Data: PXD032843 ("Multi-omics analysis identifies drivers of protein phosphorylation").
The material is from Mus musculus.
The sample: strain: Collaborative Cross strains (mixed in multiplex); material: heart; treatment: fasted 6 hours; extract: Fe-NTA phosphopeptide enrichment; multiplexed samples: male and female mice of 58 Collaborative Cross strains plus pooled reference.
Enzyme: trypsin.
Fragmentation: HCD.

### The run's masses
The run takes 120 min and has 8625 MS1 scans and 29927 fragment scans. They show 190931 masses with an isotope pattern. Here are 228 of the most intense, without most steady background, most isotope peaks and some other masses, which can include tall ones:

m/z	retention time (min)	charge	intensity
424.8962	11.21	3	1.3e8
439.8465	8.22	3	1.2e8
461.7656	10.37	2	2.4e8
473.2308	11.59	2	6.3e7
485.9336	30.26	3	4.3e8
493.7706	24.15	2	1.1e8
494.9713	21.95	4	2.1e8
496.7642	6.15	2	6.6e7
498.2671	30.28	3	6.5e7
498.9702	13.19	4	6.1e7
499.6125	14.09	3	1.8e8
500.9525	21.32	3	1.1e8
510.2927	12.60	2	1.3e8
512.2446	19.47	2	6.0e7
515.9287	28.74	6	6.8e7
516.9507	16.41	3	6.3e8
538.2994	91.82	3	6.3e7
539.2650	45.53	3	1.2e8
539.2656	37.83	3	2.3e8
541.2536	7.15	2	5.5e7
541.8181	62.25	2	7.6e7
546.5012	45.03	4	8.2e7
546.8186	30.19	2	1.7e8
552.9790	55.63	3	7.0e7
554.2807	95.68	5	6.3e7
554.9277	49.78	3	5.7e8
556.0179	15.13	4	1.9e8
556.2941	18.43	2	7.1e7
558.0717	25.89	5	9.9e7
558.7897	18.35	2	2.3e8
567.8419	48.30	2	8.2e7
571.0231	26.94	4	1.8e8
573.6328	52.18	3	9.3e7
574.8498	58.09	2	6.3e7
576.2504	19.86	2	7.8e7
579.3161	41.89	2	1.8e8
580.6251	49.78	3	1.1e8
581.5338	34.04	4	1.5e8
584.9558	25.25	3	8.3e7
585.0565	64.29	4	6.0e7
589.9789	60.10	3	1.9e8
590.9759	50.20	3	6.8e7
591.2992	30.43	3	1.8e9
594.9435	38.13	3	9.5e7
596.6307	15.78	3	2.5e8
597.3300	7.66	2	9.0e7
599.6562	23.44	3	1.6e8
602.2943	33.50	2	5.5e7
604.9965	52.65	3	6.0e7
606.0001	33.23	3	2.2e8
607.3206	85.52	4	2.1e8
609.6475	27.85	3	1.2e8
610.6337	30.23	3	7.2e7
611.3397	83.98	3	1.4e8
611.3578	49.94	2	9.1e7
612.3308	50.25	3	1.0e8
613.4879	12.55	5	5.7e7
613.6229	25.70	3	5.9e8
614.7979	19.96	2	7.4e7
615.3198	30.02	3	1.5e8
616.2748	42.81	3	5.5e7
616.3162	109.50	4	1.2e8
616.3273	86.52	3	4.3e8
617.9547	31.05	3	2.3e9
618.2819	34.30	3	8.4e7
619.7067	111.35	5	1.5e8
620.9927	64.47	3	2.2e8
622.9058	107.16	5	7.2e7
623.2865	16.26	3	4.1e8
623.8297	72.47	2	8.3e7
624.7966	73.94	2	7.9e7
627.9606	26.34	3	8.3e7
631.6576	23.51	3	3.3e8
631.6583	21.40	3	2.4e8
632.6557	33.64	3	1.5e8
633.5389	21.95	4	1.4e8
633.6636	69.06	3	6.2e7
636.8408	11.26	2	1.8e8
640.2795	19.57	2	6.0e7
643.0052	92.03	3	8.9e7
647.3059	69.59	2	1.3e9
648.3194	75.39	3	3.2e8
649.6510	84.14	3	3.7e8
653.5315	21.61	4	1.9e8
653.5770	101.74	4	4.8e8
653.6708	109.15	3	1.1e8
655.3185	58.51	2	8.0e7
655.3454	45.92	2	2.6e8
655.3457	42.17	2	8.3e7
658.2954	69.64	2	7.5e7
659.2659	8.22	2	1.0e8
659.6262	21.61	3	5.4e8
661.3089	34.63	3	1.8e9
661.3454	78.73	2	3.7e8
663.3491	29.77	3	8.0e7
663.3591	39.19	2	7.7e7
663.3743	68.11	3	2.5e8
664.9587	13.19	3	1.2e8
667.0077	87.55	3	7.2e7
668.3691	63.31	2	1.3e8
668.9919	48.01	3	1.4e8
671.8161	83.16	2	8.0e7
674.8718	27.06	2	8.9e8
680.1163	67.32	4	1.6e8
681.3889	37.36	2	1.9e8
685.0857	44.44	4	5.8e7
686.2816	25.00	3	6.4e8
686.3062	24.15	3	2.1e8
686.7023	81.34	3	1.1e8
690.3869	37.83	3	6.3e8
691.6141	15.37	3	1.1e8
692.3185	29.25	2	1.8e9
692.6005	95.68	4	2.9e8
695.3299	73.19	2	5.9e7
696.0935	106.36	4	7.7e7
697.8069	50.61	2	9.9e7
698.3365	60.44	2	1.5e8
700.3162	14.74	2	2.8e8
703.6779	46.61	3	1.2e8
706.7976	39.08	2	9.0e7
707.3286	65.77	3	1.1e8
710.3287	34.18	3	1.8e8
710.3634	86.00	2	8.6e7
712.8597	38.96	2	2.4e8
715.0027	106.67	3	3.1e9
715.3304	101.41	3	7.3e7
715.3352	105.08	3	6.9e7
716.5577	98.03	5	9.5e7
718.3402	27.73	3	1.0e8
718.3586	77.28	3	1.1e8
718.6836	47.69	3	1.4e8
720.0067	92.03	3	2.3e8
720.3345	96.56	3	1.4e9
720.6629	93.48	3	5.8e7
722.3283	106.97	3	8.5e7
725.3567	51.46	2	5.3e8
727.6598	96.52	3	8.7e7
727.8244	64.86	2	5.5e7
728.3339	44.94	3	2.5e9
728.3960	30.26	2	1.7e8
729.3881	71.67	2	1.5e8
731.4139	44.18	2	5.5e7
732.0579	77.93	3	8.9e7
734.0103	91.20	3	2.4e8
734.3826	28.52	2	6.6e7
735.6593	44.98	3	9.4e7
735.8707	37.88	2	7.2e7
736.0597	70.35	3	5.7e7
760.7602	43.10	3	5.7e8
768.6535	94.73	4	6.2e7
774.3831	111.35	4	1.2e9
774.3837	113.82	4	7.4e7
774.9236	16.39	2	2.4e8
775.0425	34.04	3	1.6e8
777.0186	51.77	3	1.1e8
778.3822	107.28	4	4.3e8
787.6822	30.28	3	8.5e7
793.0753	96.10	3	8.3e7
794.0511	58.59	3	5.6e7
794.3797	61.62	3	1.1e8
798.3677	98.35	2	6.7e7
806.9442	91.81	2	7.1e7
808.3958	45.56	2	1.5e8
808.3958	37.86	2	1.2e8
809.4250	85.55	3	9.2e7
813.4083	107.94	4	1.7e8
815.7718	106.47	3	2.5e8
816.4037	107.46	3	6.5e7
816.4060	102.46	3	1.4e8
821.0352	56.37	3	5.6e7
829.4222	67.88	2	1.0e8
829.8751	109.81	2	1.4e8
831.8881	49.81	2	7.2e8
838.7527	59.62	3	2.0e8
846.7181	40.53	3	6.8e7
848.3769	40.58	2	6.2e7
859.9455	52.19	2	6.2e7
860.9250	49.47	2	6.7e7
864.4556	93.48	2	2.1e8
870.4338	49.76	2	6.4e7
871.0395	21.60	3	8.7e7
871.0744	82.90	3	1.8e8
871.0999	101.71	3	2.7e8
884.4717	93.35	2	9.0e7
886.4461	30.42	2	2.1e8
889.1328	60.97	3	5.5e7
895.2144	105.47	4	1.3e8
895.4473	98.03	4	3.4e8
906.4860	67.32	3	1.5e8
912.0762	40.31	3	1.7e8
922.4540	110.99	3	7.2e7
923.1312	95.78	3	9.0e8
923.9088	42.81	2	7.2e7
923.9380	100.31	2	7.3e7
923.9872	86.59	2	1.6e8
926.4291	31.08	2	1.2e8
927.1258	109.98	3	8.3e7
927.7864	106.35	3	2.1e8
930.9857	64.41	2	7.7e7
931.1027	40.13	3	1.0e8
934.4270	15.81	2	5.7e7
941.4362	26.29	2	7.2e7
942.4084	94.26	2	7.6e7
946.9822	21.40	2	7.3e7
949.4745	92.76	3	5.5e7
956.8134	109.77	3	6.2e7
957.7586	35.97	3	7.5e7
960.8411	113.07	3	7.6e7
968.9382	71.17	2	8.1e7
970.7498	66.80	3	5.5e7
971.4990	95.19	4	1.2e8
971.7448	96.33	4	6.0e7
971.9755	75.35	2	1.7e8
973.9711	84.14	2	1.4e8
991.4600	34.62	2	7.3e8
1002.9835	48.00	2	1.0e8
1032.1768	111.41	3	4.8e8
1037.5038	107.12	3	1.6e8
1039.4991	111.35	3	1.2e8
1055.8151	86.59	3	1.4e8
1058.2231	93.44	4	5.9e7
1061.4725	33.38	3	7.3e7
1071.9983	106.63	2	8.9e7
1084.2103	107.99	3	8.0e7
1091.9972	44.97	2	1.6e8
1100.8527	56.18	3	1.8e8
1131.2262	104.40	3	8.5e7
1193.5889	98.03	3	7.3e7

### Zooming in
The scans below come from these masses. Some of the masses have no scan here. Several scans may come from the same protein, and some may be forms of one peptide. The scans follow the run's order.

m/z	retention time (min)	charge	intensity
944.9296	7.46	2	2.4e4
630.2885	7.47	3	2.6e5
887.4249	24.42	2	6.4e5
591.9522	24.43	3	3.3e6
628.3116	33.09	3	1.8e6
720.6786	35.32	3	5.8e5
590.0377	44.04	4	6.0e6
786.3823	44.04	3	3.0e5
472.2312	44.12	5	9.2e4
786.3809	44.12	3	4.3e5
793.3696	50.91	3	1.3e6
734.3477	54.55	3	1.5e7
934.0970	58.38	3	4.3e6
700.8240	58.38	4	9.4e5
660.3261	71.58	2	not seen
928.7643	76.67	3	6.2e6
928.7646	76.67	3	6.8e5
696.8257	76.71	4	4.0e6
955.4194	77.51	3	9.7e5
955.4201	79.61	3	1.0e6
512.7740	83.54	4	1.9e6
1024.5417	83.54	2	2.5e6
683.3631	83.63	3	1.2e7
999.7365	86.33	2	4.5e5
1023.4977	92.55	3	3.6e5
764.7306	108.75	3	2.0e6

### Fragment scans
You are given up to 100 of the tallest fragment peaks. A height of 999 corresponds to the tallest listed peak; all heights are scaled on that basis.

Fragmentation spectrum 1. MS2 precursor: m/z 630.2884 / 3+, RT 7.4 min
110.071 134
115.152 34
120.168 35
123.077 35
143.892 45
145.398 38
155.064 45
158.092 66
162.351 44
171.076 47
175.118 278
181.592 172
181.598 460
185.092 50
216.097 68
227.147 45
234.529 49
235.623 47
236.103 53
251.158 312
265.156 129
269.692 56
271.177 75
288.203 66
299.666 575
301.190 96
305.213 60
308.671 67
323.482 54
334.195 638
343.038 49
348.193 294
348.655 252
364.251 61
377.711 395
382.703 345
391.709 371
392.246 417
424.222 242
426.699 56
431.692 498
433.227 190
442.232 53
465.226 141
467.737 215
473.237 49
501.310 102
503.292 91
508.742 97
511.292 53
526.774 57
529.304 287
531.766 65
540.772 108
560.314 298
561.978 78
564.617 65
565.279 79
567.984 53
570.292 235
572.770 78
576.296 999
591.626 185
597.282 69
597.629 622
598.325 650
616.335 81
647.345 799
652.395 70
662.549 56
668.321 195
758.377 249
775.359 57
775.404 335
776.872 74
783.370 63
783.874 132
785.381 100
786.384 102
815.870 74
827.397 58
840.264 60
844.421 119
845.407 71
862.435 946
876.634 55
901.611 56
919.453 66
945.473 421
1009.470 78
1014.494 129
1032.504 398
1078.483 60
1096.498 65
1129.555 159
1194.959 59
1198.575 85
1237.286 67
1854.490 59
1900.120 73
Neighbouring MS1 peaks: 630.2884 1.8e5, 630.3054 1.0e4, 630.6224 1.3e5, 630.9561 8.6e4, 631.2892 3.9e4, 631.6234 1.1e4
Top hit: [+304.2071]-SHS[+79.9663]PSM[+15.9949]SQSGSQLR (confidence 0.99)
Source protein: LIM domain only 7 (Lmo7, A0AAQ4VMW3)
What each peak is:
110.071  imm. H
158.092  y1-NH3
175.118  y1
185.092  int PS
216.097  int SQ
265.156  b2++
271.177  y2-NH3
288.203  y2
299.666  b3-H3PO4++
305.213  whole tag
348.193  b4-H3PO4++
348.655  b3++
364.251  a1
391.709  b5-H3PO4++
392.246  b1
431.692  b5-H2O++
465.226  b6-H3PO4++
501.310  a2
503.292  y4
508.742  b7-H3PO4++
511.292  b2-H2O
529.304  b2
560.314  y5
565.279  y11-CH4SO++
572.770  b8-H3PO4++
597.282  y11++
597.629  prec-H3PO4+++
598.325  b3-H3PO4
647.345  y6
758.377  y7-NH3
775.404  y7
844.421  y8-H2O
845.407  y8-NH3
862.435  y8
945.473  y9-CH4SO
1009.470  y9
1032.504  y10-CH4SO
1078.483  y10-H2O
1096.498  y10
1129.555  y11-CH4SO

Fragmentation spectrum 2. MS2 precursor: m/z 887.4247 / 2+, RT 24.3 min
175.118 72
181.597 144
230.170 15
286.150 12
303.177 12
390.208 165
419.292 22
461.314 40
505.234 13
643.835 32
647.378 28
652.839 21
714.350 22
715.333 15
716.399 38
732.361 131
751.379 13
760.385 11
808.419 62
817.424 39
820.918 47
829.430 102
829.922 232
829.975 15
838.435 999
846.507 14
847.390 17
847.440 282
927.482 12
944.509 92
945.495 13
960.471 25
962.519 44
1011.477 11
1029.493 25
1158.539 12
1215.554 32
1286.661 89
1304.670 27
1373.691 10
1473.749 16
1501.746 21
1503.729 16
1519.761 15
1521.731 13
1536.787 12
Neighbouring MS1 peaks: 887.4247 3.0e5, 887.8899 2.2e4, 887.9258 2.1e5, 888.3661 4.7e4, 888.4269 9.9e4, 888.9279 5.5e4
Top hit: [+304.2071]-RGES[+79.9663]LDNLDSQR (confidence 0.99)
Source protein: LIM domain only 7 (Lmo7, A0AAQ4VMW3)
What each peak is:
175.118  y1
286.150  y2-NH3
303.177  y2
390.208  y3
461.314  b1
505.234  y4
643.835  b9-H3PO4++
647.378  b3
714.350  y6-H2O
715.333  y6-NH3
716.399  b4-H3PO4
732.361  y6
751.379  b11-H3PO4++
838.435  prec-H3PO4++
847.390  y7
944.509  b6-H3PO4
960.471  y8
1029.493  y9-H3PO4
1158.539  y10-H3PO4
1215.554  y11-H3PO4
1286.661  b9-H3PO4
1373.691  b10-H3PO4
1501.746  b11-H3PO4

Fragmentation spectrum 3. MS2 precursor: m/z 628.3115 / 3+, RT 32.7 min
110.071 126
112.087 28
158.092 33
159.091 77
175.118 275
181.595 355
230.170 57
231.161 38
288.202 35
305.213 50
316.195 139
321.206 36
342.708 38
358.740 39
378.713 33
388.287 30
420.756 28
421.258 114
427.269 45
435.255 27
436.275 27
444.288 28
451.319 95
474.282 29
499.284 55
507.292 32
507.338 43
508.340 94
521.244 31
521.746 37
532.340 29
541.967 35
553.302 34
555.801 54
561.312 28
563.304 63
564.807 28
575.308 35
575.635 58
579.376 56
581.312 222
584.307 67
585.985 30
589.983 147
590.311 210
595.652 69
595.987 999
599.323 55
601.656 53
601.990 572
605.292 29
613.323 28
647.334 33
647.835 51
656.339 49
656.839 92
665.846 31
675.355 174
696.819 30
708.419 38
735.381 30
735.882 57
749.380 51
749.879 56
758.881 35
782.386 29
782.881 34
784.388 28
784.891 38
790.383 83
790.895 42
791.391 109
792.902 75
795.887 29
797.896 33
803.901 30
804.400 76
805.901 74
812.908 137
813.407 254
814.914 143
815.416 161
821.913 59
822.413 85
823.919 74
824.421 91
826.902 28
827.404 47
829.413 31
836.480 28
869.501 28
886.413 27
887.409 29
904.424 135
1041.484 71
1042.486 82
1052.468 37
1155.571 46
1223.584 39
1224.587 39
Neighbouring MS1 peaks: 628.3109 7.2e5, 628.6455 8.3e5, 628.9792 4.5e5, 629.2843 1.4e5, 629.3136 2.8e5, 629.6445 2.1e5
Top hit: [+304.2071]-RTS[+79.9663]LHNDNSWIR (confidence 0.75); or [+304.2071]-RT[+79.9663]SLHNDNSWIR (confidence 0.20)
Positional isomers that this scan does not fully resolve.
Source protein: LIM domain only 7 (Lmo7, A0AAQ4VMW3)
What each peak is under the best match:
110.071  imm. H
112.087  imm. R-NH3
158.092  y1-NH3
159.091  imm. W
175.118  y1
231.161  b1++
288.202  y2
305.213  whole tag
316.195  b3-H3PO4++
474.282  y3
521.244  y8++
521.746  y8++ 13C
555.801  b7-H3PO4++
561.312  y4
595.652  prec-H3PO4+++
656.339  b9-H3PO4++
675.355  y5
696.819  b9-NH3++
749.380  b10-H3PO4++
749.879  b10-H3PO4++ 13C
790.383  y6
886.413  y7-H2O
887.409  y7-H2O 13C
904.424  y7
1041.484  y8
1042.486  y8 13C
1223.584  y10-H3PO4
1224.587  y10-H3PO4 13C

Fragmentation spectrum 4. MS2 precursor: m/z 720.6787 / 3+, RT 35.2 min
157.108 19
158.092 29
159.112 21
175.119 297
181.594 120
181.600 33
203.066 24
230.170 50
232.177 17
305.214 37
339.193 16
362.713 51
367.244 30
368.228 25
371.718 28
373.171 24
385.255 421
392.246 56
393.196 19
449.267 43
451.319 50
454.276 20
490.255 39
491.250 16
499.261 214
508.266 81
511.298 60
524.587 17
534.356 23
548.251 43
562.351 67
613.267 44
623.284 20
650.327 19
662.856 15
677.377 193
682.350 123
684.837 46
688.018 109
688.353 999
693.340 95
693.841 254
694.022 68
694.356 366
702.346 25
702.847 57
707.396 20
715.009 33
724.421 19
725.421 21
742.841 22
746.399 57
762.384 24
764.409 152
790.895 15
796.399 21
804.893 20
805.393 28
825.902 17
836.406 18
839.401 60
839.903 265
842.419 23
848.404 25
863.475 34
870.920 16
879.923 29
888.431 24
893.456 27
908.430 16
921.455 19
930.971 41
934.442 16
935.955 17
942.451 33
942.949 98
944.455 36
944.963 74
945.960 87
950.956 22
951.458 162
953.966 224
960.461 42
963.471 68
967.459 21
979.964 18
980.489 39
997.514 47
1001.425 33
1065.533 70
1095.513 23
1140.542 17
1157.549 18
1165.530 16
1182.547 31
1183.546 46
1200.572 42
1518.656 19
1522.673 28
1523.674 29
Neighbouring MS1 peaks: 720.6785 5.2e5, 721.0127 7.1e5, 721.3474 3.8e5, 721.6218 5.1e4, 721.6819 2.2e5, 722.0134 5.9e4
Top hit: [+304.2071]-SGLDSVSDSGEGRGS[+79.9663]PLR (confidence 0.99)
Source protein: LIM domain only 7 (Lmo7, A0AAQ4VMW3)
What each peak is:
157.108  y1-H2O
158.092  y1-NH3
175.119  y1
305.214  whole tag
362.713  y7-H3PO4++
367.244  y3-H2O
368.228  y3-NH3
373.171  int GLDS
385.255  y3
392.246  b1
449.267  b2
454.276  y4-H3PO4
499.261  y10-H3PO4++
511.298  y5-H3PO4
534.356  a3
548.251  y10++
562.351  b3
677.377  b4
688.018  prec-H3PO4+++
693.340  y14-H3PO4++
715.009  prec-NH3+++
724.421  y7-H3PO4
746.399  b5-H2O
764.409  b5
804.893  b14++
805.393  b14++ 13C
839.401  b15-H3PO4++
863.475  b6
997.514  y10-H3PO4
1065.533  b8

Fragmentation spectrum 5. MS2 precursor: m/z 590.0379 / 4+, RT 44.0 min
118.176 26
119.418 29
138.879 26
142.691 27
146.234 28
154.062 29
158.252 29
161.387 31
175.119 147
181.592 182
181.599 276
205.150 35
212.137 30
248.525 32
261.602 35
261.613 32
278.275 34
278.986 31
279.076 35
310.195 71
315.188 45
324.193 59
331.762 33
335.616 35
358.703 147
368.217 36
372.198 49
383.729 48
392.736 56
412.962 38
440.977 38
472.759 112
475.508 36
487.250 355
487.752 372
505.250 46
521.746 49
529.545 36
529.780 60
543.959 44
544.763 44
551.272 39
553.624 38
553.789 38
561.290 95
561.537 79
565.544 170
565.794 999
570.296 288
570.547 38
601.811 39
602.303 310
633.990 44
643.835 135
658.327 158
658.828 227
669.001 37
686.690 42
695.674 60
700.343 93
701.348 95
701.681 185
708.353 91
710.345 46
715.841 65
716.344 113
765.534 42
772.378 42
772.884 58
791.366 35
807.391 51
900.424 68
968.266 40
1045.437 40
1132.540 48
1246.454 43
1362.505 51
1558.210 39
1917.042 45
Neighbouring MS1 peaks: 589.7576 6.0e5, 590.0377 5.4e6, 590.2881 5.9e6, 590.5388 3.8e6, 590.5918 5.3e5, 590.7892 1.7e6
Top hit: [+304.2071]-RGES[+79.9663]LDNLDSQRPGSWR (confidence 0.99)
Source protein: LIM domain only 7 (Lmo7, A0AAQ4VMW3)
What each peak is:
175.119  y1
315.188  b3-H2O++
324.193  b3++
358.703  b4-H3PO4++
372.198  int SQR
472.759  b6-H3PO4++
487.250  y8++
487.752  y8++ 13C
505.250  y4
521.746  b6++
529.780  b7-H3PO4++
544.763  y9++
565.544  prec-H3PO4++++
602.303  y5
643.835  b9-H3PO4++
658.327  y11++
658.828  y11++ 13C
715.841  y12++
716.344  y12++ 13C
772.378  y13++
772.884  y13++ 13C
791.366  b11-H2O++

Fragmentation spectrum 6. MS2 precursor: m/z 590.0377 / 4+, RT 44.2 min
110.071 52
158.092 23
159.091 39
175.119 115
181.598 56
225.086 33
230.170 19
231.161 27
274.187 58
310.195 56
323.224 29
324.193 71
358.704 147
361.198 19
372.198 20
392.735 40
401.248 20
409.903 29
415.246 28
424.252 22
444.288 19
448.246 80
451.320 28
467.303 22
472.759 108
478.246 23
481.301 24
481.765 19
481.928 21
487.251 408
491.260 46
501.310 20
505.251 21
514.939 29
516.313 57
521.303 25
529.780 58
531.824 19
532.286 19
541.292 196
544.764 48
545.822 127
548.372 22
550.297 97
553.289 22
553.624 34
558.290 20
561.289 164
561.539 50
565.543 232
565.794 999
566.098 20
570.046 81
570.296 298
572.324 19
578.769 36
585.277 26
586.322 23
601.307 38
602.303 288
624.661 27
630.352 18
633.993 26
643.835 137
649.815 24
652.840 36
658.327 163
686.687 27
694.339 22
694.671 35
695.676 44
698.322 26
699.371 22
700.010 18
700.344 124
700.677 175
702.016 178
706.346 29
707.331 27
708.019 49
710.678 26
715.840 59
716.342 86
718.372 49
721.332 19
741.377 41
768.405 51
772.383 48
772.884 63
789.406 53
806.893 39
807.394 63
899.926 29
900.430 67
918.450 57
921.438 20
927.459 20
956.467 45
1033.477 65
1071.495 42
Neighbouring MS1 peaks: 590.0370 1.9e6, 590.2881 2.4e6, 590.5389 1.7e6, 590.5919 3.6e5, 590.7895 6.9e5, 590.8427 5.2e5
Same precursor as scan 5 and at about the same time. Shared peaks include that scan's y1, y4, y5, y8++, y9++, y11++, y12++ and y13++.
Top hit: [+304.2071]-RGES[+79.9663]LDNLDSQRPGSWR (confidence 0.99)
Source protein: LIM domain only 7 (Lmo7, A0AAQ4VMW3)
What each peak is:
158.092  y1-NH3
159.091  imm. W
175.119  y1
231.161  b1++
324.193  b3++
358.704  b4-H3PO4++
361.198  y2
372.198  int SQR
415.246  b5-H3PO4++
472.759  b6-H3PO4++
478.246  y8-H2O++
487.251  y8++
501.310  b2-NH3
505.251  y4
529.780  b7-H3PO4++
544.764  y9++
565.543  prec-H3PO4++++
578.769  b7++
585.277  y5-NH3
586.322  b8-H3PO4++
601.307  y10++
602.303  y5
630.352  b3-NH3
643.835  b9-H3PO4++
649.815  y11-NH3++
658.327  y11++
707.331  y12-NH3++
715.840  y12++
716.342  y12++ 13C
741.377  y6-NH3
772.383  y13++
772.884  y13++ 13C
806.893  y14-H3PO4++
807.394  y14-H3PO4++ 13C
899.926  y16-H3PO4++
927.459  b5
956.467  y8-NH3
1071.495  y9-NH3

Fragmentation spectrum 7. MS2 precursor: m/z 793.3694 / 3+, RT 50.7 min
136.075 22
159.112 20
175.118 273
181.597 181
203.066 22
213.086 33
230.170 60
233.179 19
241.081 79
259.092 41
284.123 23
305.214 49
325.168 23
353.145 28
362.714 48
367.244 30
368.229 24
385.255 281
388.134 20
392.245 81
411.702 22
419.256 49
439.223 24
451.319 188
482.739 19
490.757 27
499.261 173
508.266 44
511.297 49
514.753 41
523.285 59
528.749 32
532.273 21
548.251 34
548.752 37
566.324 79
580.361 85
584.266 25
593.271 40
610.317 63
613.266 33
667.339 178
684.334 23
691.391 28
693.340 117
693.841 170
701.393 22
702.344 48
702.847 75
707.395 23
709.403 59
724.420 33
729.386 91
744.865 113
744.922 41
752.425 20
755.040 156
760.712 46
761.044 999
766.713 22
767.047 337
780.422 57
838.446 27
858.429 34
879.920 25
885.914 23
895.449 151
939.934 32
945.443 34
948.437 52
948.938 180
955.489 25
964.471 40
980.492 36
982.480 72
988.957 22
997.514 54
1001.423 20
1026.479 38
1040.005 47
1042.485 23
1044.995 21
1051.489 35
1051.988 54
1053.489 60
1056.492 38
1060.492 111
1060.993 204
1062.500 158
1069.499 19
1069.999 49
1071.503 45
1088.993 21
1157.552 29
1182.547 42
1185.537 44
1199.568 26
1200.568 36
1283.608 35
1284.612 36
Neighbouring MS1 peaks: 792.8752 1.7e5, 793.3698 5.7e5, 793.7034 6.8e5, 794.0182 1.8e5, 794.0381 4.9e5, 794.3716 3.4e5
Compared with scan 4, the neutral mass is about 218.07 Da heavier. Shared peaks include that scan's b1, y1, y3 and y10++. Shifted by that mass: that scan's b2 to 667.339 (b4 here), b3 to 780.422 (b5 here), b4 to 895.449 (b6 here), b5 to 982.480 (b7 here), b8 to 1283.608 (b10 here).
Top hit: [+304.2071]-SMSGLDSVSDSGEGRGS[+79.9663]PLR (confidence 0.99)
Source protein: LIM domain only 7 (Lmo7, A0AAQ4VMW3)
What each peak is:
175.118  y1
305.214  whole tag
362.714  y7-H3PO4++
367.244  y3-H2O
368.229  y3-NH3
385.255  y3
392.245  b1
411.702  y7++
499.261  y10-H3PO4++
511.297  y5-H3PO4
523.285  b2
548.251  y10++
548.752  y10++ 13C
610.317  b3
667.339  b4
693.340  y14-H3PO4++
693.841  y14-H3PO4++ 13C
724.420  y7-H3PO4
752.425  a5
760.712  prec-H3PO4+++
780.422  b5
895.449  b6
948.437  b17-H3PO4++
964.471  b7-H2O
982.480  b7
997.514  y10-H3PO4
1199.568  y12-H3PO4
1200.568  y12-H3PO4 13C
1283.608  b10
1284.612  b10 13C

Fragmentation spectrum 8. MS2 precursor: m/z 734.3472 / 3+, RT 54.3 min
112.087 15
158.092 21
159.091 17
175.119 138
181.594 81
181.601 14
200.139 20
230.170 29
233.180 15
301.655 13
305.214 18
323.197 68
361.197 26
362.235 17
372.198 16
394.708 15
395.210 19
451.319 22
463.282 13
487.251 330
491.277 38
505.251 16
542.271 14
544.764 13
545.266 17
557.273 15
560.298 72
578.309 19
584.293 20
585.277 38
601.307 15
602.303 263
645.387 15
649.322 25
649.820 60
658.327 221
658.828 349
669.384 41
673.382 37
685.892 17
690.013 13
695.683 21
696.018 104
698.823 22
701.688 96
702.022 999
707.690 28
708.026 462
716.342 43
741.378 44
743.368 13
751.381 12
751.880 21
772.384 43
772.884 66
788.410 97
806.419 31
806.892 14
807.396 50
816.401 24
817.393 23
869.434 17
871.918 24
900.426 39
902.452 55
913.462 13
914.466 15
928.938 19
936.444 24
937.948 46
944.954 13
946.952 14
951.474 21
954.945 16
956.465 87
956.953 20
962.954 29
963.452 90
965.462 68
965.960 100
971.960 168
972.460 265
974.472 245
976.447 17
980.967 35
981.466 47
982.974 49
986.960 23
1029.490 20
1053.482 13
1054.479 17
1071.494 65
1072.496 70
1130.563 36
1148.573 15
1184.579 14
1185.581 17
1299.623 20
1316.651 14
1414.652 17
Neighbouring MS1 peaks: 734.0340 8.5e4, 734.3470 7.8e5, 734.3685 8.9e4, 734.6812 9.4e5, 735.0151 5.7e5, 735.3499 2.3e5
Against scan 6, the neutral mass is about 156.10 Da lighter. Recurring here: scan 6's y2, y4, y5, y8++, y9++, y10++, y11++ and y13++.
Top hit: [+304.2071]-GES[+79.9663]LDNLDSQRPGSWR (confidence 0.99)
Source protein: LIM domain only 7 (Lmo7, A0AAQ4VMW3)
What each peak is:
112.087  imm. R-NH3
158.092  y1-NH3
159.091  imm. W
175.119  y1
301.655  y5++
305.214  whole tag
361.197  y2
362.235  b1
372.198  int SQR
463.282  a2
487.251  y8++
491.277  b2
505.251  y4
544.764  y9++
545.266  y9++ 13C
560.298  b3-H3PO4
584.293  y5-H2O
585.277  y5-NH3
601.307  y10++
602.303  y5
649.322  y11-H2O++
649.820  y11-NH3++
658.327  y11++
658.828  y11++ 13C
673.382  b4-H3PO4
701.688  prec-H3PO4+++
741.378  y6-NH3
751.381  b11-H3PO4++
751.880  b11-H3PO4++ 13C
772.384  y13++
772.884  y13++ 13C
788.410  b5-H3PO4
806.892  y14-H3PO4++
869.434  y7-NH3
902.452  b6-H3PO4
956.465  y8-NH3
1071.494  y9-NH3
1072.496  y9-NH3 13C
1130.563  b8-H3PO4
1184.579  y10-NH3
1185.581  y10-NH3 13C

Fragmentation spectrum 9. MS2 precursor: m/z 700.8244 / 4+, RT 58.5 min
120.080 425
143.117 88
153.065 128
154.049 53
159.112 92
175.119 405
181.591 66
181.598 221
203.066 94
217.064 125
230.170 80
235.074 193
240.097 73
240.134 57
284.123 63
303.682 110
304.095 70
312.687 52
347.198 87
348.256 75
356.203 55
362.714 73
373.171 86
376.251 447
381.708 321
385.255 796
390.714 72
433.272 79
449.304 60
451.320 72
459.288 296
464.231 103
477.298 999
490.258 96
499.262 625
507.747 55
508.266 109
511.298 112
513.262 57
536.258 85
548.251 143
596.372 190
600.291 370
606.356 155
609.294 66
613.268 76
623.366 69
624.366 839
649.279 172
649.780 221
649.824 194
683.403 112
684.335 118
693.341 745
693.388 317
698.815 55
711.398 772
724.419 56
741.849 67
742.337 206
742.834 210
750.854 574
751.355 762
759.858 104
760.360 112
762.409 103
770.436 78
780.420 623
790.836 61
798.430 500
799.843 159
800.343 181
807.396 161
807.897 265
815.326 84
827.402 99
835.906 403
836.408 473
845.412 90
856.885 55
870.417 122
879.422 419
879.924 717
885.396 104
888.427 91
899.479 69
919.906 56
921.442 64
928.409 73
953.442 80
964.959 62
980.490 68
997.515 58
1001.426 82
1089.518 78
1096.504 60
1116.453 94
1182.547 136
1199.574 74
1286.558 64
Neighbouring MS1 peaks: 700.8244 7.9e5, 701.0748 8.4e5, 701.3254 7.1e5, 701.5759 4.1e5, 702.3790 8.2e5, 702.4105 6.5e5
Relative to scan 7, the neutral mass is about 422.18 Da heavier. Shared peaks include scan 7's y1, y3 and y10++. Moved by the same mass: that scan's b4 to 1089.518 (b8 here).
Top hit: [+304.2071]-ATFSSM[+15.9949]SGLDSVSDSGEGRGS[+79.9663]PLR (confidence 0.99)
Source protein: LIM domain only 7 (Lmo7, A0AAQ4VMW3)
What each peak is:
120.080  imm. F
175.119  y1
203.066  int DS
217.064  int SM[+15.9949]-H2O
235.074  int SM[+15.9949]
348.256  a1
362.714  y7-H3PO4++
373.171  int SGLD
376.251  b1
385.255  y3
449.304  a2
459.288  b2-H2O
477.298  b2
499.262  y10-H3PO4++
511.298  y5-H3PO4
548.251  y10++
596.372  a3
600.291  y12-H3PO4++
606.356  b3-H2O
624.366  b3
649.279  y12++
649.780  y12++ 13C
649.824  y13-H3PO4++
683.403  a4
693.341  y14-H3PO4++
693.388  b4-H2O
698.815  y13++
711.398  b4
724.419  y7-H3PO4
750.854  y15-H3PO4++
751.355  y15-H3PO4++ 13C
770.436  a5
780.420  b5-H2O
790.836  y15-H2O++
798.430  b5
799.843  y15++
800.343  y15++ 13C
807.396  y16-H3PO4++
807.897  y16-H3PO4++ 13C
835.906  y17-H3PO4++
836.408  y17-H3PO4++ 13C
879.422  y18-H3PO4++
879.924  y18-H3PO4++ 13C
919.906  y18-NH3++
928.409  y18++
997.515  y10-H3PO4
1089.518  b8
1096.504  b19++
1199.574  y12-H3PO4

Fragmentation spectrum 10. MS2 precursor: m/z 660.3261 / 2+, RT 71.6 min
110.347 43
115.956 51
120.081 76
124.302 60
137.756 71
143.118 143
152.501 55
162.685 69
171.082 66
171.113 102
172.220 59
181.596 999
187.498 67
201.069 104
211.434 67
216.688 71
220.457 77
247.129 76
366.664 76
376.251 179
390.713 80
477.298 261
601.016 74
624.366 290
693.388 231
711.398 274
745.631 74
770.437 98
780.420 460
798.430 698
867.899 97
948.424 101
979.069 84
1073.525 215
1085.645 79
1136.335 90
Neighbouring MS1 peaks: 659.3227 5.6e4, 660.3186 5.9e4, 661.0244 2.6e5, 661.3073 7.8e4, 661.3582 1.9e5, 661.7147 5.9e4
Relative to scan 9, the neutral mass is about 1480.63 Da lighter. Shared peaks include scan 9's b1, b2, b3, b4 and b5.
Top hit: [+304.2071]-ATFSSMSGLD (confidence 0.99)
Source protein: LIM domain only 7 (Lmo7, A0AAQ4VMW3)
What each peak is:
120.081  imm. F
143.118  int GL-CO
171.113  int GL
247.129  y2
376.251  b1
477.298  b2
624.366  b3
693.388  b4-H2O
711.398  b4
770.437  a5
780.420  b5-H2O
798.430  b5
1073.525  b8

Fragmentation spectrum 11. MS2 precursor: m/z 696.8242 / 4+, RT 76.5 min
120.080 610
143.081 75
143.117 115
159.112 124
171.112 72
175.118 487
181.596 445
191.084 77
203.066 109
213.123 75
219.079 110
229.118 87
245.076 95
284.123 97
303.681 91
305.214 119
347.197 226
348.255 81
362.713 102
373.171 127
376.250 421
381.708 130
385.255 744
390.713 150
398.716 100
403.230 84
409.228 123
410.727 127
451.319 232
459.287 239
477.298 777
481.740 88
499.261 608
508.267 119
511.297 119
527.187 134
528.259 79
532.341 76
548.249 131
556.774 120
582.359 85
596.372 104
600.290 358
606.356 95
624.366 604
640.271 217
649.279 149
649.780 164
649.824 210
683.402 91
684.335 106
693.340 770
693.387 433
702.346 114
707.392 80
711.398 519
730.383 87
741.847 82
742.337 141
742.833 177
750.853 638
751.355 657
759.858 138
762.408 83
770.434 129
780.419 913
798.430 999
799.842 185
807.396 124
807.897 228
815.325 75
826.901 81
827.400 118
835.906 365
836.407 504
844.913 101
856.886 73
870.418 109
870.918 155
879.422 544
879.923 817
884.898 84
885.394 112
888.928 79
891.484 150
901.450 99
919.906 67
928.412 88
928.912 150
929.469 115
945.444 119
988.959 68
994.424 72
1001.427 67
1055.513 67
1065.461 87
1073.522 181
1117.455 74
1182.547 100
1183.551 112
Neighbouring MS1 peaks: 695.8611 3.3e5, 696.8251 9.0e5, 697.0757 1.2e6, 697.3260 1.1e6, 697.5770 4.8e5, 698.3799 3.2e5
Compared with scan 9, this peptide measures about 16.00 Da lighter. The peaks in common include that scan's b4, b5, y1, y3, y10++, y12++, y15++ and y18++. Moved by the same mass: that scan's b8 to 1073.522.
Top hit: [+304.2071]-ATFSSMSGLDSVSDSGEGRGS[+79.9663]PLR (confidence 0.98)
Source protein: LIM domain only 7 (Lmo7, A0AAQ4VMW3)
What each peak is:
120.080  imm. F
143.117  int GL-CO
171.112  int GL
175.118  y1
191.084  int SM-CO
203.066  int DS
219.079  int SM
229.118  int LD
305.214  whole tag
348.255  a1
362.713  y7-H3PO4++
373.171  int SGLD
376.250  b1
385.255  y3
459.287  b2-H2O
477.298  b2
499.261  y10-H3PO4++
511.297  y5-H3PO4
548.249  y10++
556.774  y11-H3PO4++
596.372  a3
600.290  y12-H3PO4++
606.356  b3-H2O
624.366  b3
640.271  y12-H2O++
649.279  y12++
649.780  y12++ 13C
649.824  y13-H3PO4++
683.402  a4
693.340  y14-H3PO4++
693.387  b4-H2O
711.398  b4
750.853  y15-H3PO4++
751.355  y15-H3PO4++ 13C
770.434  a5
780.419  b5-H2O
798.430  b5
799.842  y15++
807.396  y16-H3PO4++
807.897  y16-H3PO4++ 13C
835.906  y17-H3PO4++
836.407  y17-H3PO4++ 13C
879.422  y18-H3PO4++
879.923  y18-H3PO4++ 13C
884.898  y17++
885.394  y17++ 13C
928.412  y18++
928.912  y18++ 13C
929.469  b6
1055.513  b8-H2O
1073.522  b8

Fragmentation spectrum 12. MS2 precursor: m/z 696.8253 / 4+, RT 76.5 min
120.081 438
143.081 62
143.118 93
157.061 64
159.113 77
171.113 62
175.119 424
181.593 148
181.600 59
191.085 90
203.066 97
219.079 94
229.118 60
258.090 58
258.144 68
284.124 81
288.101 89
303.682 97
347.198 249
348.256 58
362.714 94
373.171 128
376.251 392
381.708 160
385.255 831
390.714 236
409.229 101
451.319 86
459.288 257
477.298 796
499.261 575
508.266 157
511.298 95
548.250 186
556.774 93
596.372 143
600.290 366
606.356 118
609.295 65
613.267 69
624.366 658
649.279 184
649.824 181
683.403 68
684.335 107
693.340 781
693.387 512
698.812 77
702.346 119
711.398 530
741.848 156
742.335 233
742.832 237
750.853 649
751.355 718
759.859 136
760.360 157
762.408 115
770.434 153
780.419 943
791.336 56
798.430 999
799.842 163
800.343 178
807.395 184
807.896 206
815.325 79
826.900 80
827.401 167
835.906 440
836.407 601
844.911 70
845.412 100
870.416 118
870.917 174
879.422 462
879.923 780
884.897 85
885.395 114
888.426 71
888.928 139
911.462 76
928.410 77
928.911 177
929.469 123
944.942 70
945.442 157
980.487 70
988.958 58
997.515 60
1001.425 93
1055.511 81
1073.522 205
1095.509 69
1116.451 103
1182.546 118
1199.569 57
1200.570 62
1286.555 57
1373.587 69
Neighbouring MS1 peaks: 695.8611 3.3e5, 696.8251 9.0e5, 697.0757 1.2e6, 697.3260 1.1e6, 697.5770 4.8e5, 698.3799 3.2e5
The same precursor as scan 11 and at about the same time. Shared peaks include scan 11's b8, y1, y3, y10++, y12++, y15++, y17++ and y18++.
Top hit: [+304.2071]-ATFSSMSGLDSVSDSGEGRGS[+79.9663]PLR (confidence 0.98)
Source protein: LIM domain only 7 (Lmo7, A0AAQ4VMW3)
What each peak is:
120.081  imm. F
143.118  int GL-CO
171.113  int GL
175.119  y1
191.085  int SM-CO
203.066  int DS
219.079  int SM
229.118  int LD
258.144  int SGL
348.256  a1
362.714  y7-H3PO4++
373.171  int SGLD
376.251  b1
385.255  y3
459.288  b2-H2O
477.298  b2
499.261  y10-H3PO4++
511.298  y5-H3PO4
548.250  y10++
556.774  y11-H3PO4++
596.372  a3
600.290  y12-H3PO4++
606.356  b3-H2O
624.366  b3
649.279  y12++
649.824  y13-H3PO4++
683.403  a4
693.340  y14-H3PO4++
693.387  b4-H2O
698.812  y13++
711.398  b4
742.335  y14++
742.832  y14++ 13C
750.853  y15-H3PO4++
751.355  y15-H3PO4++ 13C
770.434  a5
780.419  b5-H2O
791.336  y15-NH3++
798.430  b5
799.842  y15++
800.343  y15++ 13C
807.395  y16-H3PO4++
807.896  y16-H3PO4++ 13C
835.906  y17-H3PO4++
836.407  y17-H3PO4++ 13C
879.422  y18-H3PO4++
879.923  y18-H3PO4++ 13C
884.897  y17++
885.395  y17++ 13C
911.462  b6-H2O
928.410  y18++
929.469  b6
944.942  y19-H3PO4++
945.442  y19-H3PO4++ 13C
997.515  y10-H3PO4
1055.511  b8-H2O
1073.522  b8
1199.569  y12-H3PO4
1200.570  y12-H3PO4 13C

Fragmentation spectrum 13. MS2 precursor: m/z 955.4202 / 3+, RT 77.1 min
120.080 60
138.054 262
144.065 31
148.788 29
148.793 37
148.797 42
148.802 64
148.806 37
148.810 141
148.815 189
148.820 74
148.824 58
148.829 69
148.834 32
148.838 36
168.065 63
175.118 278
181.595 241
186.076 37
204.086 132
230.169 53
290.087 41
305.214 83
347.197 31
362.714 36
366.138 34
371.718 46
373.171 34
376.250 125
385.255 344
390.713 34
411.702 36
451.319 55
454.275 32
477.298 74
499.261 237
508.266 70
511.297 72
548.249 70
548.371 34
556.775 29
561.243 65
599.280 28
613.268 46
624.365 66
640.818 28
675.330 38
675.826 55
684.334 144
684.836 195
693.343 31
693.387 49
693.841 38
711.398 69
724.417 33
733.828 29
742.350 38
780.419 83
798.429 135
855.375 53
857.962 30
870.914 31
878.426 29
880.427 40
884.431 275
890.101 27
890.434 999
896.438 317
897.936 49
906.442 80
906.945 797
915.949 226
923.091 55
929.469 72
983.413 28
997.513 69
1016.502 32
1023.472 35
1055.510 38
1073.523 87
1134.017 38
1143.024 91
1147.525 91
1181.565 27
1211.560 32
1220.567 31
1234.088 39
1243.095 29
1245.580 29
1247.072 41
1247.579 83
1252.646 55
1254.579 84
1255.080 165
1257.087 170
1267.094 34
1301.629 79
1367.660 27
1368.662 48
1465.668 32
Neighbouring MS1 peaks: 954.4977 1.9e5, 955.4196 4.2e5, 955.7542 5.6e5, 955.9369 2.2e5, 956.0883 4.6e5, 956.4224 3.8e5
Against scan 12, the neutral mass is about 79.97 Da heavier. Recurring here: that scan's b3, b4, b5, b6, b8, y1, y3 and y10++.
Top hit: [+304.2071]-ATFSSMSGLDS[+79.9663]VSDSGEGRGS[+79.9663]PLR (confidence 0.50); or [+304.2071]-ATFSSMSGLDSVS[+79.9663]DSGEGRGS[+79.9663]PLR (confidence 0.50)
Positional isomers that this scan does not fully resolve.
Source protein: LIM domain only 7 (Lmo7, A0AAQ4VMW3)
What each peak is under the best match:
120.080  imm. F
175.118  y1
305.214  whole tag
362.714  y7-H3PO4++
373.171  int SGLD
376.250  b1
385.255  y3
411.702  y7++
454.275  y4-H3PO4
477.298  b2
499.261  y10-H3PO4++
511.297  y5-H3PO4
548.249  y10++
556.775  y11-H3PO4++
624.365  b3
693.387  b4-H2O
711.398  b4
724.417  y7-H3PO4
780.419  b5-H2O
798.429  b5
929.469  b6
997.513  y10-H3PO4
1016.502  b7
1055.510  b8-H2O
1073.523  b8
1301.629  b10

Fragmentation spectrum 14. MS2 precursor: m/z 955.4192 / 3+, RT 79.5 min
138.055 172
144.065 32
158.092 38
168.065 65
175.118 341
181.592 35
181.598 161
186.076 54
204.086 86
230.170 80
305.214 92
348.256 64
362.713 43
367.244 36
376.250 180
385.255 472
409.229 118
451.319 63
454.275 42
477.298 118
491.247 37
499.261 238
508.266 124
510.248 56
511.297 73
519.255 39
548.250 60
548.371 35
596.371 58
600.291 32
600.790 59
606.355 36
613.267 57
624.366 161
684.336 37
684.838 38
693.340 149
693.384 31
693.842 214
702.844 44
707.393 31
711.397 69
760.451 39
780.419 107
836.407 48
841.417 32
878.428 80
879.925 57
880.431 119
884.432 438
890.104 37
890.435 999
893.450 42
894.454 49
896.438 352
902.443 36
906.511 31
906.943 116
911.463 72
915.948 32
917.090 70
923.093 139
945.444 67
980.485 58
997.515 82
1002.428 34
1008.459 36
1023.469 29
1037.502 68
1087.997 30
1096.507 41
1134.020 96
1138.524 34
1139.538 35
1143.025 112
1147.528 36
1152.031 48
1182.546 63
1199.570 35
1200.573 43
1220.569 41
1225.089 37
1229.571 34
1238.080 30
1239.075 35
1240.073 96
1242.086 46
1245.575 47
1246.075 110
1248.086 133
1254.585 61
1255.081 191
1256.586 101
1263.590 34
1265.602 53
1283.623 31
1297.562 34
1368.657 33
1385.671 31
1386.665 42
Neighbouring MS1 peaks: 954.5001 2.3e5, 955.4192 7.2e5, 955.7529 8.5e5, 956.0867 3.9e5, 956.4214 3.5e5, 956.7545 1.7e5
Relative to scan 12, this peptide measures about 79.96 Da heavier. Shared peaks include that scan's b1, b2, b3, b4, y1, y3 and y10++.
Top hit: [+304.2071]-ATFSS[+79.9663]MSGLDSVSDSGEGRGS[+79.9663]PLR (confidence 0.75); or [+304.2071]-ATFSSMS[+79.9663]GLDSVSDSGEGRGS[+79.9663]PLR (confidence 0.25)
Positional isomers that this scan does not fully resolve.
Source protein: LIM domain only 7 (Lmo7, A0AAQ4VMW3)
What each peak is under the best match:
158.092  y1-NH3
175.118  y1
305.214  whole tag
348.256  a1
362.713  y7-H3PO4++
367.244  y3-H2O
376.250  b1
385.255  y3
454.275  y4-H3PO4
477.298  b2
499.261  y10-H3PO4++
511.297  y5-H3PO4
548.250  y10++
596.371  a3
600.291  y12-H3PO4++
606.355  b3-H2O
624.366  b3
693.340  y14-H3PO4++
693.384  b4-H2O
693.842  y14-H3PO4++ 13C
711.397  b4
780.419  b5-H3PO4
911.463  b6-H3PO4
997.515  y10-H3PO4
1008.459  y9
1199.570  y12-H3PO4
1200.573  y12-H3PO4 13C
1283.623  b10-H3PO4
1385.671  y14-H3PO4
1386.665  y14-H3PO4 13C

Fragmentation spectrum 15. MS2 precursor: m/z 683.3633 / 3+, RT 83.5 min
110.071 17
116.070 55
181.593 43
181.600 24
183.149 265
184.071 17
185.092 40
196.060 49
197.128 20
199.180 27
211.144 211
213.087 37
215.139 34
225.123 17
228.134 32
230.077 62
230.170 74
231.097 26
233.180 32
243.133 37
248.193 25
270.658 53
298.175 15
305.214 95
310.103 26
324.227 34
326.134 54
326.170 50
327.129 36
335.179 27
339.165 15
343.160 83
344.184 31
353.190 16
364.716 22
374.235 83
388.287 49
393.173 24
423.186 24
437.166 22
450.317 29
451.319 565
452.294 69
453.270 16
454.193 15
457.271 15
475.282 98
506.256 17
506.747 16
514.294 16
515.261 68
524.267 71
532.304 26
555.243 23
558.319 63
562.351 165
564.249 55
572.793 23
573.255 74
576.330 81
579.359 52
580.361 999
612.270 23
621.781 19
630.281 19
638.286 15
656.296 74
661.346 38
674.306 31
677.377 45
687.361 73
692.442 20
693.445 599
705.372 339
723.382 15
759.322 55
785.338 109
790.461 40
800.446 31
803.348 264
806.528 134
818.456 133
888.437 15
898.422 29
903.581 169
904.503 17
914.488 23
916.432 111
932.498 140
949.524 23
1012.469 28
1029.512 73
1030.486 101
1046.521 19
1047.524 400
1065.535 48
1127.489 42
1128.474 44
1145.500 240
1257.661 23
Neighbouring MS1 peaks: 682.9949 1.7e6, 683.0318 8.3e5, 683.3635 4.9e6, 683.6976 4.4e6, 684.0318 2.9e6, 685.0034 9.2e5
Top hit: [+304.2071]-S[+79.9663]TTELNDPLIEK[+304.2071] (confidence 0.95)
Source protein: LIM domain only 7 (Lmo7, A0AAQ4VMW3)
What each peak is:
183.149  int PL-CO
185.092  int DP-CO
211.144  int PL
213.087  int DP
215.139  int EL-CO
225.123  int EL-H2O
228.134  int LN
230.077  int ND
231.097  int TE
243.133  int EL
305.214  whole tag
324.227  int PLI
326.170  int DPL
327.129  int NDP
343.160  int LND
451.319  y1
452.294  y5++
453.270  int PLIE
475.282  b2-H3PO4
555.243  b2-H2O
558.319  y7-NH3++
562.351  y2-H2O
573.255  b2
576.330  b3-H3PO4
580.361  y2
656.296  b3-H2O
674.306  b3
693.445  y3
705.372  b4-H3PO4
785.338  b4-H2O
803.348  b4
806.528  y4
818.456  b5-H3PO4
888.437  a5
898.422  b5-H2O
903.581  y5
916.432  b5
932.498  b6-H3PO4
1012.469  b6-H2O
1047.524  b7-H3PO4
1127.489  b7-H2O
1128.474  b7-NH3
1145.500  b7
1257.661  b9-H3PO4

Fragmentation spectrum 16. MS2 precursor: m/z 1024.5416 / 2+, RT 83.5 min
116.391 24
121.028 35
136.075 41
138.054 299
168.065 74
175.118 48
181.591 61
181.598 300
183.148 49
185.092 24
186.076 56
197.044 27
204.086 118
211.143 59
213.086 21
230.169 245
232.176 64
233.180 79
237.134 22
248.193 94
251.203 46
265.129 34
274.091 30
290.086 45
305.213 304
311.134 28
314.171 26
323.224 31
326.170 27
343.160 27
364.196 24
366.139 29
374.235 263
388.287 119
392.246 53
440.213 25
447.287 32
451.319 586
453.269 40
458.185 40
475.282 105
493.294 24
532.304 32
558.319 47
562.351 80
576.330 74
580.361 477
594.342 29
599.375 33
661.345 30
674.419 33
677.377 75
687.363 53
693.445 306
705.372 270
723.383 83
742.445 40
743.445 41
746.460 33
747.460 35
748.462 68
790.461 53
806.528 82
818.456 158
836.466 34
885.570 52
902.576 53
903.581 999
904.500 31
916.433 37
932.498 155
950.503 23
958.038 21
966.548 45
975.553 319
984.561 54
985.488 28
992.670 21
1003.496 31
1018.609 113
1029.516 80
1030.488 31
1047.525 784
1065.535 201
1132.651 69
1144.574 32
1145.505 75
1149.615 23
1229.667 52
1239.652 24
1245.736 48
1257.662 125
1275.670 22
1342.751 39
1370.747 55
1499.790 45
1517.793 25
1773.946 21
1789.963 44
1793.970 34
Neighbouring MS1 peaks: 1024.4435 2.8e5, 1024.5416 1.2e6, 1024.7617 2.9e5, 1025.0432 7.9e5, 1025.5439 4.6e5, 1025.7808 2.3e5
The same neutral mass as scan 15, at another charge and at about the same time. A modification may sit on another residue here, which would move the fragments between the two sites. Recurring here: scan 15's b5, b7, y1, y2, y3, y4 and y5.
Top hit: [+304.2071]-STT[+79.9663]ELNDPLIEK[+304.2071] (confidence 0.95)
Source protein: LIM domain only 7 (Lmo7, A0AAQ4VMW3)
What each peak is:
183.148  int PL-CO
185.092  int DP-CO
211.143  int PL
213.086  int DP
305.213  whole tag
326.170  int DPL
343.160  int LND
392.246  b1
440.213  int LNDP
451.319  y1
453.269  int PLIE
475.282  b2-H2O
493.294  b2
558.319  y7-NH3++
562.351  y2-H2O
576.330  b3-H3PO4
580.361  y2
693.445  y3
705.372  b4-H3PO4
806.528  y4
818.456  b5-H3PO4
885.570  y5-H2O
903.581  y5
916.433  b5
932.498  b6-H3PO4
975.553  prec-H3PO4++
1018.609  y6
1047.525  b7-H3PO4
1132.651  y7
1144.574  b8-H3PO4
1145.505  b7
1245.736  y8
1257.662  b9-H3PO4
1370.747  b10-H3PO4
1499.790  b11-H3PO4

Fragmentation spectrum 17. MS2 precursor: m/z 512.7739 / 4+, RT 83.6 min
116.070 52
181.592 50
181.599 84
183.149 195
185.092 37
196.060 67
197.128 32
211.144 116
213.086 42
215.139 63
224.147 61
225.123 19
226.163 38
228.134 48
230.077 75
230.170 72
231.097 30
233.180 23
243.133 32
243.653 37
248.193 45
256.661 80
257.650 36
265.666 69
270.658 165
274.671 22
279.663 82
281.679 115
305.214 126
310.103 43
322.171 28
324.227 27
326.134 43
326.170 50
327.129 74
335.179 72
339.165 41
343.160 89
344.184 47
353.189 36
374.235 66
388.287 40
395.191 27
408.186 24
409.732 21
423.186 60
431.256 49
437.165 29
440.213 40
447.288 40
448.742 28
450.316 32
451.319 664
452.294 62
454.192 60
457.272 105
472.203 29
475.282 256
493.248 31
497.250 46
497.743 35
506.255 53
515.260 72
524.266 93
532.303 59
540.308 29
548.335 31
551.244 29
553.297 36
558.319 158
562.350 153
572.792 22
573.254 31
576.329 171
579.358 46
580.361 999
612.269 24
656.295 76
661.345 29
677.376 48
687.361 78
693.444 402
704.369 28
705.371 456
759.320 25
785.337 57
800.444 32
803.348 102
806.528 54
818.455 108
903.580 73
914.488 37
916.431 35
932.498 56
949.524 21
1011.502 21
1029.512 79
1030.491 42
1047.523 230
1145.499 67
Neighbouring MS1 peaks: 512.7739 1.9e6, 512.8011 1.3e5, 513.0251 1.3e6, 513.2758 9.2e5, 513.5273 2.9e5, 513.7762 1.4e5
The same neutral mass as scan 15, at another charge and at about the same time. Recurring here: that scan's b5, b7, y1, y2, y3, y4, y5 and y5++.
Top hit: [+304.2071]-S[+79.9663]TTELNDPLIEK[+304.2071] (confidence 0.95)
Source protein: LIM domain only 7 (Lmo7, A0AAQ4VMW3)
What each peak is:
183.149  int PL-CO
185.092  int DP-CO
211.144  int PL
213.086  int DP
215.139  int EL-CO
225.123  int EL-H2O
226.163  y1++
228.134  int LN
230.077  int ND
231.097  int TE
243.133  int EL
281.679  y2-H2O++
305.214  whole tag
324.227  int PLI
326.170  int DPL
327.129  int NDP
343.160  int LND
440.213  int LNDP
451.319  y1
452.294  y5++
472.203  int ELND
475.282  b2-H3PO4
558.319  y7-NH3++
562.350  y2-H2O
573.254  b2
576.329  b3-H3PO4
580.361  y2
656.295  b3-H2O
693.444  y3
705.371  b4-H3PO4
785.337  b4-H2O
803.348  b4
806.528  y4
818.455  b5-H3PO4
903.580  y5
916.431  b5
932.498  b6-H3PO4
1047.523  b7-H3PO4
1145.499  b7

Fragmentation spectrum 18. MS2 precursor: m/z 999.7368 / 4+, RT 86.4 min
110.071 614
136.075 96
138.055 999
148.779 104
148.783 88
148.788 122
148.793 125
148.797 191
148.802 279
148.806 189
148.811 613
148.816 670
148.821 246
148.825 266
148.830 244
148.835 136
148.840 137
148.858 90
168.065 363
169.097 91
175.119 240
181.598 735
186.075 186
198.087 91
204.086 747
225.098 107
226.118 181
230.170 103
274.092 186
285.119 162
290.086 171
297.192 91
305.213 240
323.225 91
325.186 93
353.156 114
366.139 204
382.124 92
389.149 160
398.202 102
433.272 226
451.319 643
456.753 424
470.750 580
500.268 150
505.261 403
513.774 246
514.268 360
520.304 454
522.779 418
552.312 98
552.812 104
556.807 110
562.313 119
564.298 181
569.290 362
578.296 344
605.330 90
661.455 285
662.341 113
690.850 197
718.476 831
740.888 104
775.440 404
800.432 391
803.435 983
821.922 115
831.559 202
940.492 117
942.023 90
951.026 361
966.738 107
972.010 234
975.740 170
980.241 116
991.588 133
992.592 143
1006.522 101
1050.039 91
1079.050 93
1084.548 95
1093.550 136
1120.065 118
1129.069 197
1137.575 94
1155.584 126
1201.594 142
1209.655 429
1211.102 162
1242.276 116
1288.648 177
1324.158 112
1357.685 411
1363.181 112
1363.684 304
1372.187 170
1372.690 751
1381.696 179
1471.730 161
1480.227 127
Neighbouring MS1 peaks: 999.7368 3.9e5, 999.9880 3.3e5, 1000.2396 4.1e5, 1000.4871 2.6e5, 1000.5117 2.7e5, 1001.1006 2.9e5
Top hit: [+304.2071]-QSPWHSQPAGVYAS[+79.9663]SSVQDFSRPPPQLLSTSNR (confidence 0.30); or [+304.2071]-QSPWHSQPAGVYASS[+79.9663]SVQDFSRPPPQLLSTSNR (confidence 0.30); or [+304.2071]-QSPWHSQPAGVYASSS[+79.9663]VQDFSRPPPQLLSTSNR (confidence 0.25)
Positional isomers that this scan does not fully resolve.
Source protein: LIM domain only 7 (Lmo7, A0AAQ4VMW3)
What each peak is under the best match:
110.071  imm. H
136.075  imm. Y
175.119  y1
226.118  int PAG
305.213  whole tag
325.186  int PAGV
353.156  int HSQ
433.272  b1
470.750  b5++
505.261  b6-H2O++
514.268  b6++
520.304  b2
556.807  y10++
569.290  b7-H2O++
578.296  b7++
605.330  y11++
662.341  b9++
690.850  b10++
775.440  a4
800.432  y14++
803.435  b4
821.922  b12++
940.492  b5
1137.575  b7-H2O
1155.584  b7
1209.655  y11
1372.187  y26-H3PO4++

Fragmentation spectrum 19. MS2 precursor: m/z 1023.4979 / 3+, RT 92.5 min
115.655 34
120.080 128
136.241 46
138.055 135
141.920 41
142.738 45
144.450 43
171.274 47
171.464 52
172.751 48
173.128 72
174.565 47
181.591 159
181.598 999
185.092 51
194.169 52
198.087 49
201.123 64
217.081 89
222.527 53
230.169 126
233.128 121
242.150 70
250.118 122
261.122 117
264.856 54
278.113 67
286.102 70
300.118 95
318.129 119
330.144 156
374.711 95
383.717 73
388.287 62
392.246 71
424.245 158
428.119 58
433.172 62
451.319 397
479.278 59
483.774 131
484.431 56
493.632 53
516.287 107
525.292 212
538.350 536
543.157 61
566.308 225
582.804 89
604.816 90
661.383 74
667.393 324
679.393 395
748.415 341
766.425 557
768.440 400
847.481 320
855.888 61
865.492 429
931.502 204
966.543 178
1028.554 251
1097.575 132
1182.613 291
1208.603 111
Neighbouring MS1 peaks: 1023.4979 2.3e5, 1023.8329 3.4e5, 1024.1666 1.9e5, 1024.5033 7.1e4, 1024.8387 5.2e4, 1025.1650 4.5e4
Top hit: [+304.2071]-SSSLSVTTDFSESLQS[+79.9663]PYTESK[+304.2071] (confidence 0.95)
Source protein: LIM domain only 7 (Lmo7, A0AAQ4VMW3)
What each peak is:
120.080  imm. F
173.128  int SL-CO
201.123  int SL
217.081  int TD
233.128  int PY-CO
242.150  int LQ
261.122  int PY
300.118  int TTD-H2O
318.129  int TTD
392.246  b1
428.119  int S[+79.9663]PY
451.319  y1
479.278  b2
538.350  y2
566.308  b3
661.383  b4-H2O
667.393  y3
679.393  b4
748.415  b5-H2O
766.425  b5
768.440  y4
847.481  b6-H2O
865.492  b6
931.502  y5
966.543  b7
1028.554  y6
1097.575  y7-H3PO4
1182.613  b9

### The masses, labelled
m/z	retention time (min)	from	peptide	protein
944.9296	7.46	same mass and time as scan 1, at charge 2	[+304.2071]-SHS[+79.9663]PSM[+15.9949]SQSGSQLR	Lmo7
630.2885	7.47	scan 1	[+304.2071]-SHS[+79.9663]PSM[+15.9949]SQSGSQLR	Lmo7
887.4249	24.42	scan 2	[+304.2071]-RGES[+79.9663]LDNLDSQR	Lmo7
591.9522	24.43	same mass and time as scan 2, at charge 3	[+304.2071]-RGES[+79.9663]LDNLDSQR	Lmo7
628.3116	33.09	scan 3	[+304.2071]-RTS[+79.9663]LHNDNSWIR (site uncertain)	Lmo7
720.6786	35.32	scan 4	[+304.2071]-SGLDSVSDSGEGRGS[+79.9663]PLR	Lmo7
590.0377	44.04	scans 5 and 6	[+304.2071]-RGES[+79.9663]LDNLDSQRPGSWR	Lmo7
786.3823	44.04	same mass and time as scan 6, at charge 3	[+304.2071]-RGES[+79.9663]LDNLDSQRPGSWR	Lmo7
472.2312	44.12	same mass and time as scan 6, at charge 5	[+304.2071]-RGES[+79.9663]LDNLDSQRPGSWR	Lmo7
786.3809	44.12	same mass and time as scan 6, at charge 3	[+304.2071]-RGES[+79.9663]LDNLDSQRPGSWR	Lmo7
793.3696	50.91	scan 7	[+304.2071]-SMSGLDSVSDSGEGRGS[+79.9663]PLR	Lmo7
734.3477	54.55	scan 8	[+304.2071]-GES[+79.9663]LDNLDSQRPGSWR	Lmo7
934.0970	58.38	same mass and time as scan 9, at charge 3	[+304.2071]-ATFSSM[+15.9949]SGLDSVSDSGEGRGS[+79.9663]PLR	Lmo7
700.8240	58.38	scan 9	[+304.2071]-ATFSSM[+15.9949]SGLDSVSDSGEGRGS[+79.9663]PLR	Lmo7
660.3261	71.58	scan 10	[+304.2071]-ATFSSMSGLD	Lmo7
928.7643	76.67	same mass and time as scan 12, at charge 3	[+304.2071]-ATFSSMSGLDSVSDSGEGRGS[+79.9663]PLR	Lmo7
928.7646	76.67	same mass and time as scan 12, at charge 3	[+304.2071]-ATFSSMSGLDSVSDSGEGRGS[+79.9663]PLR	Lmo7
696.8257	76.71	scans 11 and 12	[+304.2071]-ATFSSMSGLDSVSDSGEGRGS[+79.9663]PLR	Lmo7
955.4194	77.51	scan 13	[+304.2071]-ATFSSMSGLDS[+79.9663]VSDSGEGRGS[+79.9663]PLR (site uncertain)	Lmo7
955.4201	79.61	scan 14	[+304.2071]-ATFSS[+79.9663]MSGLDSVSDSGEGRGS[+79.9663]PLR (site uncertain)	Lmo7
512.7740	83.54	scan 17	[+304.2071]-S[+79.9663]TTELNDPLIEK[+304.2071]	Lmo7
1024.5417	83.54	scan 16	[+304.2071]-STT[+79.9663]ELNDPLIEK[+304.2071]	Lmo7
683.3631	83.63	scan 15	[+304.2071]-S[+79.9663]TTELNDPLIEK[+304.2071]	Lmo7
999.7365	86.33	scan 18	[+304.2071]-QSPWHSQPAGVYAS[+79.9663]SSVQDFSRPPPQLLSTSNR (site uncertain)	Lmo7
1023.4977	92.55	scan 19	[+304.2071]-SSSLSVTTDFSESLQS[+79.9663]PYTESK[+304.2071]	Lmo7
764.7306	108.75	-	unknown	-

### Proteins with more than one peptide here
- Scans 1, 2, 3, 4, 5, 6, 7, 8, 9, 10, 11, 12, 13, 14, 15, 16, 17, 18 and 19: 12 peptides of LIM domain only 7 (Lmo7, A0AAQ4VMW3). These scans cover residues 1000-1023, 1141-1162, 1460-1471, 1514-1525, 1544-1593 and 1621-1634 of its 1713 residues.